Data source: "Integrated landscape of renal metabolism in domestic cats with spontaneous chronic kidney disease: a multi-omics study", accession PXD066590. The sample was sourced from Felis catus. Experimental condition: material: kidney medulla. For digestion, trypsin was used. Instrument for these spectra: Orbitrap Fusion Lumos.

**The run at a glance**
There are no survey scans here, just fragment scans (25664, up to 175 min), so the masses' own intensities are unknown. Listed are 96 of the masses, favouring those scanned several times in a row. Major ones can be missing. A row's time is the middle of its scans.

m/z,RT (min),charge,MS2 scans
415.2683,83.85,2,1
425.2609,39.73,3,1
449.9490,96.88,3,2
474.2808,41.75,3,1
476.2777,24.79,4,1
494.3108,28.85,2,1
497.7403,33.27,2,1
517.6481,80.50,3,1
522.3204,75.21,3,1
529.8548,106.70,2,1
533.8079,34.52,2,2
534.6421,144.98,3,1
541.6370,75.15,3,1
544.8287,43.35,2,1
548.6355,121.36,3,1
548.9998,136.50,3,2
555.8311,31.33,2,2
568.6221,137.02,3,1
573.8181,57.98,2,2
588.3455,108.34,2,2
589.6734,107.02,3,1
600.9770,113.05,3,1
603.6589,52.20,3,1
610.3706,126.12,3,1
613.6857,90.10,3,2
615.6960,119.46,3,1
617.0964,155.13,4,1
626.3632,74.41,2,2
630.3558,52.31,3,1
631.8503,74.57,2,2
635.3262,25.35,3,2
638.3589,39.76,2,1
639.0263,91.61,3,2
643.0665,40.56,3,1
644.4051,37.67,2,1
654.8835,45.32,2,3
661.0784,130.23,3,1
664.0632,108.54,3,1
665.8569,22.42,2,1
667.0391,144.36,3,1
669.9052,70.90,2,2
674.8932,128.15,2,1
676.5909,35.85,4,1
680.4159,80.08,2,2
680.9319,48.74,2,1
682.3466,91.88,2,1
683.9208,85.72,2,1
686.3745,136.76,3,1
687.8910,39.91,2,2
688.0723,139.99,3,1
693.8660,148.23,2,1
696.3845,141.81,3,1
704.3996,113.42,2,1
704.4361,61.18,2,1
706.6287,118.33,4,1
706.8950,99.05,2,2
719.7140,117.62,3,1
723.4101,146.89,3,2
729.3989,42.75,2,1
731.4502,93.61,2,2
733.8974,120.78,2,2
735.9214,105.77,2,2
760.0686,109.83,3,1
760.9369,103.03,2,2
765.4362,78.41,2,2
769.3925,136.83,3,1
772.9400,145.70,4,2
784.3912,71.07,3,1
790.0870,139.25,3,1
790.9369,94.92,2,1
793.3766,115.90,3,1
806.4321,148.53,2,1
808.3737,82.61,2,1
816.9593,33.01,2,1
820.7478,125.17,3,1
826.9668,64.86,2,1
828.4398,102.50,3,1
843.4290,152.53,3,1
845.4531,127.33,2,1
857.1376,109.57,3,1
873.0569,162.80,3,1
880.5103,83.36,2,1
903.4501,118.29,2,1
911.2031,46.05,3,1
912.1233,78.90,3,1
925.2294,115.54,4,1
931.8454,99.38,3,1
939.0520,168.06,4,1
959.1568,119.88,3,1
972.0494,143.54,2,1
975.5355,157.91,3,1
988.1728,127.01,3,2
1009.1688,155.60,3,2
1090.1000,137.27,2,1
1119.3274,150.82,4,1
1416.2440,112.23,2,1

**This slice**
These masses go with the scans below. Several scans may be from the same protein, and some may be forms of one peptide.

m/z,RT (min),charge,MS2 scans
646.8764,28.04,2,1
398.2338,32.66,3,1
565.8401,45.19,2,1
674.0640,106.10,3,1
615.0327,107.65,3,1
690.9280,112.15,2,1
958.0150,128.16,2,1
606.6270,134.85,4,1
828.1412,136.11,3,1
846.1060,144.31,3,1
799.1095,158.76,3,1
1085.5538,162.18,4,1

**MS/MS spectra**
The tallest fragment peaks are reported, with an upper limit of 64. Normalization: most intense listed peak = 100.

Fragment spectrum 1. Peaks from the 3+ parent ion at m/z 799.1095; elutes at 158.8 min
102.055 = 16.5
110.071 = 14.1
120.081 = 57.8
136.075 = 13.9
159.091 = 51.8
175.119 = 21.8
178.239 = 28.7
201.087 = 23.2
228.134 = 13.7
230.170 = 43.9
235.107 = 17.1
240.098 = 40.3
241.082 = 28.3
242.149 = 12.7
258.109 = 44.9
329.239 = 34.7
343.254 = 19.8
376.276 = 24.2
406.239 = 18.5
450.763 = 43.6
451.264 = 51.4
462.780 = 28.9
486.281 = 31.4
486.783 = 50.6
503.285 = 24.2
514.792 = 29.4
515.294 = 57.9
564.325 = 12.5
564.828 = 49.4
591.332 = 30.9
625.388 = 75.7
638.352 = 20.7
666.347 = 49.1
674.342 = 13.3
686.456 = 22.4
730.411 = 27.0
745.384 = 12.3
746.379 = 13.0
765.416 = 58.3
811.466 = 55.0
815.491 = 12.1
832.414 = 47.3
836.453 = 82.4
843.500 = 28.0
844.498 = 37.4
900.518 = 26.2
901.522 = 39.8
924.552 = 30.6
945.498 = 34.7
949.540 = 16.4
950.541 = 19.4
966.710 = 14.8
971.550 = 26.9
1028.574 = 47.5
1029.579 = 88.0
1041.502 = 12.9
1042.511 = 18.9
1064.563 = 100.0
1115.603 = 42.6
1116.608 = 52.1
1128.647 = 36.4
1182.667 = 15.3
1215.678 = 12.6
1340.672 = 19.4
Match: [+229.1629]-VPAQWLQEVGILSAEELQR 0.99
From: Plectin (PYGM, A0ABI7VTX6)
Assignments:
625.388  b4
811.466  b5
1116.608  y10 iso1
159.091  imm. W
832.414  y7
230.170  cleaved tag
1115.603  y10
329.239  b1
945.498  y8
924.552  b6
175.119  y1
102.055  imm. E
674.342  y5
745.384  y6

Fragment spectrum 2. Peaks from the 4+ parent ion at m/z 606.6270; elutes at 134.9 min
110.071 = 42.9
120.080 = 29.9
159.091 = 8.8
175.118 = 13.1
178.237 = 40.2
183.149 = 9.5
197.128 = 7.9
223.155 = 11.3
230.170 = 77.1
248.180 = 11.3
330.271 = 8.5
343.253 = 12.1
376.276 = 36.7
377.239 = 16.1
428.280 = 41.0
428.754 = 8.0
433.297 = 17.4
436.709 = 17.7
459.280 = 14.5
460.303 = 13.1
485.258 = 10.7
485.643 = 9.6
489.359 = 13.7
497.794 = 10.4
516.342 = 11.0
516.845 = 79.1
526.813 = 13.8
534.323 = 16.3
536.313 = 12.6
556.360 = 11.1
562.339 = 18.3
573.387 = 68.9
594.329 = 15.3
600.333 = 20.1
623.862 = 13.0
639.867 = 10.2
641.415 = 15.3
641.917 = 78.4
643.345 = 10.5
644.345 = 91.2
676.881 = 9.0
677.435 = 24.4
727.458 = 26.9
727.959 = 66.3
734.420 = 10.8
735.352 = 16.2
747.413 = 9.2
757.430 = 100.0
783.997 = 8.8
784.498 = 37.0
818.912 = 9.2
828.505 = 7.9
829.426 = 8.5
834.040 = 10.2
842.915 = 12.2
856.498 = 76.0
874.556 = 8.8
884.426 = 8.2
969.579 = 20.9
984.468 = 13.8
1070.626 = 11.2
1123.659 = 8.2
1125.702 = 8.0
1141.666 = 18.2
Match: [+229.1629]-IGEDIVITAHILK[+229.1629]EGK[+229.1629] 0.99
From: Thioesterase domain-containing protein (ACOT13, A0ABI7ZDU6)
Assignments:
757.430  b5
644.345  b4
516.845  y5++
641.917  y7++
230.170  cleaved tag
856.498  b6
573.387  y6++
727.959  y9++
110.071  imm. H
428.280  y7+++
784.498  y10++
376.276  y1
677.435  y8++
969.579  b7
562.339  y3
1141.666  b9
433.297  y2
460.303  y4++
343.253  b1
1070.626  b8
556.360  y11+++
639.867  b10++
834.040  y11++
485.643  y9+++
1123.659  b9-H2O
828.505  a6

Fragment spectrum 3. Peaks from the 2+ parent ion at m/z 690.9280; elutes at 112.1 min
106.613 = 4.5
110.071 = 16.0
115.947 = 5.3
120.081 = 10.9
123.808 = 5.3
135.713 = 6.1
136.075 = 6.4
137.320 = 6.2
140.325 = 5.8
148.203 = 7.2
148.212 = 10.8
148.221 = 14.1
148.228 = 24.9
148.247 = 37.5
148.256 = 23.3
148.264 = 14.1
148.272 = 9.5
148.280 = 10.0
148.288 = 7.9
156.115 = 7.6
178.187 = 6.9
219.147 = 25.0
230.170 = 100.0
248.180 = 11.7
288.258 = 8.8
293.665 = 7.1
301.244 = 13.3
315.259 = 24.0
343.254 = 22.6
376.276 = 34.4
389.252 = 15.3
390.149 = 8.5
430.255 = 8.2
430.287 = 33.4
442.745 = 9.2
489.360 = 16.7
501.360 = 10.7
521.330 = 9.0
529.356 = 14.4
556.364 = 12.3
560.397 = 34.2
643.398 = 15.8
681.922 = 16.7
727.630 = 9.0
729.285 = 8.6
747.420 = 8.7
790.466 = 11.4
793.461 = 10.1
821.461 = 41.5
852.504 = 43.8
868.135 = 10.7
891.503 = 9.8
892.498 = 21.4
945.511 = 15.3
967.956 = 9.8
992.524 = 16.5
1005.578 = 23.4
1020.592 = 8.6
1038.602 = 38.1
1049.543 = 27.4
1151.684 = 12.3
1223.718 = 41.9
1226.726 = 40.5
Match: [+229.1629]-LSVYEALK[+229.1629] 0.99
From: Plectin (PYGM, A0ABI7VTX6)
Assignments:
230.170  cleaved tag
852.504  y5
821.461  b5
1038.602  y7
376.276  y1
560.397  y3
430.287  b2
315.259  a1
1005.578  b7
343.254  b1
892.498  b6
489.360  y2
681.922  prec-H2O++
529.356  b3
501.360  a3
793.461  a5
1020.592  y7-H2O
136.075  imm. Y

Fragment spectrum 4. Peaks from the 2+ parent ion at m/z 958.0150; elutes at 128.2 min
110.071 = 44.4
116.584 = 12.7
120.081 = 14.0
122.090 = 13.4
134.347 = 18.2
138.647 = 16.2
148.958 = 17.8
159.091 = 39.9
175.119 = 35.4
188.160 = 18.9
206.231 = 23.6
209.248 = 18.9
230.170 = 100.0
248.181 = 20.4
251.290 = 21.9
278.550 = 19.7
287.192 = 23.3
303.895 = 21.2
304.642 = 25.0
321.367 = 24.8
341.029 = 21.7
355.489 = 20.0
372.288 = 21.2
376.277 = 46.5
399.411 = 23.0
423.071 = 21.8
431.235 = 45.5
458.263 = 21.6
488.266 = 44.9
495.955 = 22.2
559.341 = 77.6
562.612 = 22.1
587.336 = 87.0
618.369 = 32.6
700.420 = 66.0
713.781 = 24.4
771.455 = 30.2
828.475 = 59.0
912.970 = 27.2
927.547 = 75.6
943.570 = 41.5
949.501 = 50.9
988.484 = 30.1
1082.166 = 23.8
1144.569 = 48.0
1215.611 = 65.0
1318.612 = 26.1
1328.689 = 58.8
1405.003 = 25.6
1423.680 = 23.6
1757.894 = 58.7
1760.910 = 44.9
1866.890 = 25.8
Match: [+229.1629]-GSNVIAGVWLEEAGQR 0.99
From: Plectin (PYGM, A0ABI7VTX6)
Assignments:
230.170  cleaved tag
587.336  b4
559.341  a4
927.547  b8
700.420  b5
1215.611  y11
828.475  b7
1328.689  y12
949.501  prec-NH3++
1144.569  y10
431.235  y4
488.266  b3
159.091  imm. W
175.119  y1
771.455  b6
988.484  y8
287.192  b1

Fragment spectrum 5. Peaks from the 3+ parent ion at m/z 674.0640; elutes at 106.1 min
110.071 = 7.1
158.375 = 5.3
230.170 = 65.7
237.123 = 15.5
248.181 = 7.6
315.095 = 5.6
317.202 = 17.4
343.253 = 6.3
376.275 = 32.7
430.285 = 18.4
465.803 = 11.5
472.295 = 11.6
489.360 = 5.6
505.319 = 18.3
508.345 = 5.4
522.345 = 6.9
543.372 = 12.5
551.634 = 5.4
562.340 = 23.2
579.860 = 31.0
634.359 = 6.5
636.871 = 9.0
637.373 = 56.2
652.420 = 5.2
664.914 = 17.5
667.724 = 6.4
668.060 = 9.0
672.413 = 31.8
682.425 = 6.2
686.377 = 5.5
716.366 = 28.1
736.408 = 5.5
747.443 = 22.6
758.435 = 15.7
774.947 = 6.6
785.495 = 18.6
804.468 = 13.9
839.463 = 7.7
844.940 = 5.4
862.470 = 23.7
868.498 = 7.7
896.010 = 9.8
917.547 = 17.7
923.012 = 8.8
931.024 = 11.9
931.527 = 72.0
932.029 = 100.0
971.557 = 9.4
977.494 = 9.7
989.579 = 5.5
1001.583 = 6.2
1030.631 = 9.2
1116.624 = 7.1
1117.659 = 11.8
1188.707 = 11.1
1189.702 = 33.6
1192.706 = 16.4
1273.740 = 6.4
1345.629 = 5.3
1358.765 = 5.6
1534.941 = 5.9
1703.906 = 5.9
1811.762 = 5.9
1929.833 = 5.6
Match: [+229.1629]-LEK[+229.1629]TIDDLEEK[+229.1629] 0.99
From: Tropomyosin 4 (TPM4, A0ABI7YWZ5)
Assignments:
230.170  cleaved tag
637.373  b7++
376.275  y1
579.860  b6++
862.470  y5
747.443  y4
505.319  y2
758.435  b9++
472.295  b2
465.803  b4++
977.494  y6
668.060  prec-H2O+++
839.463  y10++
522.345  b5++
774.947  y9++
634.359  y3
1273.740  b7
343.253  b1

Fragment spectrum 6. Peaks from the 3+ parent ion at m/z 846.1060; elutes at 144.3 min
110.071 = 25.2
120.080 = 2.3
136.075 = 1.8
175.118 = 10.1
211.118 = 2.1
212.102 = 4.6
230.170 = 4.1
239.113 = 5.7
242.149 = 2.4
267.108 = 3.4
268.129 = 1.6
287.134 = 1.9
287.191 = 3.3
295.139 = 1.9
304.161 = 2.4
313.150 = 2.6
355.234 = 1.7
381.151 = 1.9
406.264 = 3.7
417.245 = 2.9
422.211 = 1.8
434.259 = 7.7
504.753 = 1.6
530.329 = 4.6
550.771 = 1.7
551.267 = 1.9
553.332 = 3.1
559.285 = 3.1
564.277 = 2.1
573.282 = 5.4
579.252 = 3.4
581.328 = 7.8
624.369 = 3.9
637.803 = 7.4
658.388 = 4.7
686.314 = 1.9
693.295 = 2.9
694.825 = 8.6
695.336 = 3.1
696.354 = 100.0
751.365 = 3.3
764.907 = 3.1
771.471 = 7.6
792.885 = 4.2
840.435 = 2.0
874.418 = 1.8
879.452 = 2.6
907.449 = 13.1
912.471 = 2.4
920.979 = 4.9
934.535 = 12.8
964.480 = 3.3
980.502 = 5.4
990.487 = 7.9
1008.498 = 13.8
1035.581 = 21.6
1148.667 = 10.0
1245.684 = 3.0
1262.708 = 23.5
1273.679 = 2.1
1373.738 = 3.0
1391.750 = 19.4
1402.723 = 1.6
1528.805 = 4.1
Match: [+229.1629]-GFFDPNTHENLTYLQLLER 0.99
From: Plectin (PYGM, A0ABI7VTX6)
Assignments:
696.354  b4
110.071  imm. H
1262.708  y10
1035.581  y8
1391.750  y11
1008.498  b7
907.449  b6
934.535  y7
175.118  y1
1148.667  y9
694.825  b10++
990.487  b7-H2O
581.328  b3
434.259  b2
771.471  y6
637.803  b9++
239.113  internal TH
573.282  b8++
980.502  a7
920.979  y15++
658.388  y5
530.329  y4
212.102  internal PN
792.885  b12-H2O++
1528.805  y12
230.170  cleaved tag
406.264  a2
579.252  internal PNTHE
267.108  internal HE
751.365  b11++
287.191  b1
764.907  y12++
553.332  a3
1373.738  y11-H2O
1245.684  y10-NH3
693.295  internal PNTHEN
417.245  y3
313.150  internal PNT
879.452  a6
304.161  y2
242.149  internal LQ
912.471  y15-NH3++
120.080  imm. F
564.277  b8-H2O++
211.118  internal TH-CO
840.435  prec-NH3+++
381.151  internal HEN
686.314  b10-NH3++
295.139  internal PNT-H2O
287.134  y2-NH3
874.418  b13-H2O++
136.075  imm. Y
355.234  internal LQL

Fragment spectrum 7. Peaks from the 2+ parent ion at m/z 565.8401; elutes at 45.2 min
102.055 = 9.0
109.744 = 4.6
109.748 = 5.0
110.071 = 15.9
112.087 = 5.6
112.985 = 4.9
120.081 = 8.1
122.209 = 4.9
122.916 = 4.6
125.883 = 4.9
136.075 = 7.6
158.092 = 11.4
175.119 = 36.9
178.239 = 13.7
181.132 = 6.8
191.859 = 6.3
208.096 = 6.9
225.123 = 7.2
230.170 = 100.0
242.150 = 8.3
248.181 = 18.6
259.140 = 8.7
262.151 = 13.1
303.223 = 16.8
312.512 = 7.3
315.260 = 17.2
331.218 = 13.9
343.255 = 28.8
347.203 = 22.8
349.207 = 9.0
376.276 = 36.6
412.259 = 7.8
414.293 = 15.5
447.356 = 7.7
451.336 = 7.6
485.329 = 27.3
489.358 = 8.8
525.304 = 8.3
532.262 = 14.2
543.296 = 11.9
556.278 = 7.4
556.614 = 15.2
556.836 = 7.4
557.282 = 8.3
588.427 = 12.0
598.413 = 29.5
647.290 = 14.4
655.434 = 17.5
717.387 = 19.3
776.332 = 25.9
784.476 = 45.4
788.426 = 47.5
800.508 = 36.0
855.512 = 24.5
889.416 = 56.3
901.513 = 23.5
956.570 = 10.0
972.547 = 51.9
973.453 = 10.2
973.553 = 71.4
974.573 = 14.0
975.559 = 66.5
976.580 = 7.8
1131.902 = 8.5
Match: [+229.1629]-LAAIGEATR 0.99
From: Plectin (PYGM, A0ABI7VTX6)
Assignments:
230.170  cleaved tag
788.426  y8
784.476  b6
175.119  y1
598.413  b4
343.255  b1
485.329  b3
855.512  b7
347.203  y3
717.387  y7
655.434  b5
315.260  a1
414.293  b2
158.092  y1-NH3
956.570  b8
102.055  imm. E
259.140  y2-NH3
242.150  internal AIG
556.836  prec-H2O++
112.087  imm. R-NH3

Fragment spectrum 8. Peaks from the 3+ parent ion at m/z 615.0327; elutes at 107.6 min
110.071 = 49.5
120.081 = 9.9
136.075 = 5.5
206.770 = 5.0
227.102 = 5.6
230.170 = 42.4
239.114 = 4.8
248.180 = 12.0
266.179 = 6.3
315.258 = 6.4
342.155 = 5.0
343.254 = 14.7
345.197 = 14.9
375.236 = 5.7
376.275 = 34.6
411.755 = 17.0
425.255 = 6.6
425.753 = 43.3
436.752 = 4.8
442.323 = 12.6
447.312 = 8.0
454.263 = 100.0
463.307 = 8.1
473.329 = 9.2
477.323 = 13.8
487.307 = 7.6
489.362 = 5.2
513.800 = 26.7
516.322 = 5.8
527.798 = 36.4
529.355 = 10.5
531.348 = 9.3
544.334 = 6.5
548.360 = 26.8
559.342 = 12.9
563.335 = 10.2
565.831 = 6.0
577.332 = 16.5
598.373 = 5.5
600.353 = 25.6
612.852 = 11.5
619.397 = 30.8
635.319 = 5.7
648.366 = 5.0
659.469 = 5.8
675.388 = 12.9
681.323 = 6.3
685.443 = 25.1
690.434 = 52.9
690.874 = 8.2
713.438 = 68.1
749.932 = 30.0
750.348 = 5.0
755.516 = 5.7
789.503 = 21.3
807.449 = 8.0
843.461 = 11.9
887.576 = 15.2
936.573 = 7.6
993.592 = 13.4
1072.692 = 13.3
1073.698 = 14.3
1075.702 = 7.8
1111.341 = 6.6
Match: [+229.1629]-ALEGLHGFVAAATK[+229.1629] 0.98
From: Plectin (PYGM, A0ABI7VTX6)
Assignments:
454.263  b7++
713.438  b5
690.434  y5
110.071  imm. H
425.753  b6++
230.170  cleaved tag
527.798  b8++
376.275  y1
619.397  y4
548.360  y3
600.353  b4
685.443  a5
789.503  y6
577.332  b9++
477.323  y2
993.592  y8
612.852  b10++
120.081  imm. F
936.573  y7
565.831  y9++
648.366  b11++
342.155  internal HGF

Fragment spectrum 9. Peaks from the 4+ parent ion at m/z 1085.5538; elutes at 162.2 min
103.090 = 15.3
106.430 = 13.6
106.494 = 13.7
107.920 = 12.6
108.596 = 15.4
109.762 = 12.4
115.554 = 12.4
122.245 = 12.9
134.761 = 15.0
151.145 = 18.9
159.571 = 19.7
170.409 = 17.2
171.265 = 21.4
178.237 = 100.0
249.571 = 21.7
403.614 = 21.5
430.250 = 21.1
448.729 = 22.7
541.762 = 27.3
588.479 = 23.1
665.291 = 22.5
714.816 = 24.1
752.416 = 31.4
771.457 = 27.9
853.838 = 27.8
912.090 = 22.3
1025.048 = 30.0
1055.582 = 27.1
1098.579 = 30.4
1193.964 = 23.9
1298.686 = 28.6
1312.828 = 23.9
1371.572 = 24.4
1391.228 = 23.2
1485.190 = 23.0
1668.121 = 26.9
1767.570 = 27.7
Match: [+229.1629]-AEPPQC[+57.0215]TSLAWSADGQTLFAGYTDNLVRVWQVTIGTR via the M+1 peak 0.60
From: Small ribosomal subunit protein RACK1 (RACK1, A0ABI7Z9T3), if the peptide is right
Assignments:
752.416  b5
1098.579  y19++
1025.048  y18++
771.457  y13++
1391.228  y25++
430.250  b2

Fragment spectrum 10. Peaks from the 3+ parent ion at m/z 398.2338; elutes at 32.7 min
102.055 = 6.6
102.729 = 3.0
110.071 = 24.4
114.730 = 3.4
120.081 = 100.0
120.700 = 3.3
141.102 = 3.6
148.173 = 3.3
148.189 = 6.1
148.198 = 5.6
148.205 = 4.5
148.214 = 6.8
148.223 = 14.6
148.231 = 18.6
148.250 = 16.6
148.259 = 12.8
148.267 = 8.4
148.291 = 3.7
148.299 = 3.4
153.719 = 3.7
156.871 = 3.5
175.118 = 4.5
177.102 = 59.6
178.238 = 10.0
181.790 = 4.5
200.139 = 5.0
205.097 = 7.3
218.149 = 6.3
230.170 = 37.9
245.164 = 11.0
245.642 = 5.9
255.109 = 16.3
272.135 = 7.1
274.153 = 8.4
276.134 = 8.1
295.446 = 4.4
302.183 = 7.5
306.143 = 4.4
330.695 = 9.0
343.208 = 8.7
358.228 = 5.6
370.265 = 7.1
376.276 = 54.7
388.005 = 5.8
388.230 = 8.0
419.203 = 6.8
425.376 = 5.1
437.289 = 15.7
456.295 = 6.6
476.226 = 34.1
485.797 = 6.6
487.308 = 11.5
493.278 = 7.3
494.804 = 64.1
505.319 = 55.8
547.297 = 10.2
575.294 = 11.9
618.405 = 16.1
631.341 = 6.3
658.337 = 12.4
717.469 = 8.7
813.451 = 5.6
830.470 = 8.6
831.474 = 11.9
Match: GFDRVLEK[+229.1629] 0.99
From: Thioesterase domain-containing protein (ACOT13, A0ABI7ZDU6)
Assignments:
120.081  imm. F
494.804  y6++
177.102  a2
505.319  y2
376.276  y1
230.170  cleaved tag
476.226  b4
618.405  y3
437.289  y5++
575.294  b5
487.308  y2-H2O
547.297  a5
717.469  y4
205.097  b2
272.135  internal DR
419.203  internal FDR
485.797  y6-H2O++
102.055  imm. E

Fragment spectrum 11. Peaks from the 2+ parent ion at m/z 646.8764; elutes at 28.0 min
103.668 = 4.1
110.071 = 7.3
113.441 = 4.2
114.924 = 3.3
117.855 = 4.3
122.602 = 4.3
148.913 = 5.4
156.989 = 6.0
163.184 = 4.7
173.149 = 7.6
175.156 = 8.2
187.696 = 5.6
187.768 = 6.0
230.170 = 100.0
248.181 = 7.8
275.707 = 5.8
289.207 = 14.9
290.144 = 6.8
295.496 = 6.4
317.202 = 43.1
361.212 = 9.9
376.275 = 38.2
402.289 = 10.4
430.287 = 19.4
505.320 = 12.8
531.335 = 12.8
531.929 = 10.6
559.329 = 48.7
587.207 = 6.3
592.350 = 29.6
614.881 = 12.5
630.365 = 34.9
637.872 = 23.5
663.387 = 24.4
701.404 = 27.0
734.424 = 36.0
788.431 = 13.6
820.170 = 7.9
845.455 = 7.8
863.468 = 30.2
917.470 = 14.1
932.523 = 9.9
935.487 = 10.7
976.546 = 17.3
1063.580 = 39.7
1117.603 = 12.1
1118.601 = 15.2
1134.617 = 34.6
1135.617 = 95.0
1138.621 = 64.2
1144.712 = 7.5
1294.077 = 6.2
Match: [+229.1629]-SLEAASEK[+229.1629] 0.99
From: Tropomyosin 4 (TPM4, A0ABI7YWZ5)
Assignments:
230.170  cleaved tag
559.329  b3
317.202  b1
376.275  y1
734.424  y5
630.365  b4
863.468  y6
592.350  y3
701.404  b5
663.387  y4
637.872  prec-H2O++
430.287  b2
976.546  y7
289.207  a1
917.470  b7
788.431  b6
505.320  y2
531.335  a3
402.289  a2
845.455  y6-H2O

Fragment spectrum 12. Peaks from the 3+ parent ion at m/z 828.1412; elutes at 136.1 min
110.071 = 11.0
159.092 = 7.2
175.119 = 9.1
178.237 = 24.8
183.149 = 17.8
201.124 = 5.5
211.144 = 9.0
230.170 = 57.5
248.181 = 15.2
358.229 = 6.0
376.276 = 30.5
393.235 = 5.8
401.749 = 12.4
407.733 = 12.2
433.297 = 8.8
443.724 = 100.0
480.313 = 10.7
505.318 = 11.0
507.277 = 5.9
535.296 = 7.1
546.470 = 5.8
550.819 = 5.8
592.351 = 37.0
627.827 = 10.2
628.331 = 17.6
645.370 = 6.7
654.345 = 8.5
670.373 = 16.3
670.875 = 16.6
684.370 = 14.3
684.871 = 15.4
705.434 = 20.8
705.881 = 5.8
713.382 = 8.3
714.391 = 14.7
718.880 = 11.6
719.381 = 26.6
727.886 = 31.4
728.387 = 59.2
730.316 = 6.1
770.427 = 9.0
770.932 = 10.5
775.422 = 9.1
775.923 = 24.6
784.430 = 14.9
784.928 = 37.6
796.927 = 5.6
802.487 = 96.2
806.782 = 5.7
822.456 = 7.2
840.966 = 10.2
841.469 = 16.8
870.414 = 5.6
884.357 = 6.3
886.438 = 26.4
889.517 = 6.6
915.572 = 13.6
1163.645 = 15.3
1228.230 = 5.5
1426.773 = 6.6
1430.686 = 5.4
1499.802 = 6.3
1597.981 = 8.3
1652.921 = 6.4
Match: [+229.1629]-QC[+57.0215]RPDPLTGLSLLPLSEK[+229.1629] 0.99
From: Plectin (PYGM, A0ABI7VTX6)
Assignments:
443.724  b5++
802.487  y5
230.170  cleaved tag
592.351  y3
727.886  b11++
376.276  y1
886.438  b5
705.434  y4
183.149  internal PL-CO
841.469  b13++ iso1
684.871  b10++ iso1
784.430  b12++
684.370  b10++
915.572  y6
401.749  y5++
718.880  b11-H2O++
505.318  y2
627.827  b9++
840.966  b13++
775.422  b12-H2O++
211.144  internal PL
358.229  b1
393.235  y5-NH3++
201.124  internal LS

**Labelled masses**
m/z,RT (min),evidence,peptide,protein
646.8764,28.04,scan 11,[+229.1629]-SLEAASEK[+229.1629],TPM4
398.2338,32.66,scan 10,GFDRVLEK[+229.1629],ACOT13
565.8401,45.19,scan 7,[+229.1629]-LAAIGEATR,PYGM
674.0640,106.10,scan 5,[+229.1629]-LEK[+229.1629]TIDDLEEK[+229.1629],TPM4
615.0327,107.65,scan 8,[+229.1629]-ALEGLHGFVAAATK[+229.1629],PYGM
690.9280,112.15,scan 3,[+229.1629]-LSVYEALK[+229.1629],PYGM
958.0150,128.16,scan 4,[+229.1629]-GSNVIAGVWLEEAGQR,PYGM
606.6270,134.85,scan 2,[+229.1629]-IGEDIVITAHILK[+229.1629]EGK[+229.1629],ACOT13
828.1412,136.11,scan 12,[+229.1629]-QC[+57.0215]RPDPLTGLSLLPLSEK[+229.1629],PYGM
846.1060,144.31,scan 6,[+229.1629]-GFFDPNTHENLTYLQLLER,PYGM
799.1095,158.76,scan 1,[+229.1629]-VPAQWLQEVGILSAEELQR,PYGM
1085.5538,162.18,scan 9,[+229.1629]-AEPPQC[+57.0215]TSLAWSADGQTLFAGYTDNLVRVWQVTIGTR via the M+1 peak (uncertain),"RACK1, if the peptide is right"

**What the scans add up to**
- Scans 1, 3, 4, 6, 7, 8 and 12: 7 peptides of Plectin (PYGM, A0ABI7VTX6). These scans cover residues 1000-1013, 2225-2233, 3039-3057, 3238-3256, 3408-3431 and 3584-3601 of its 4933 residues.
- Scans 2 and 10: 2 peptides of Thioesterase domain-containing protein (ACOT13, A0ABI7ZDU6). These scans cover residues 20-27 and 96-111 of its 145 residues.
- Scans 5 and 11: 2 peptides of Tropomyosin 4 (TPM4, A0ABI7YWZ5). These scans cover residues 170-177 and 213-223 of its 248 residues.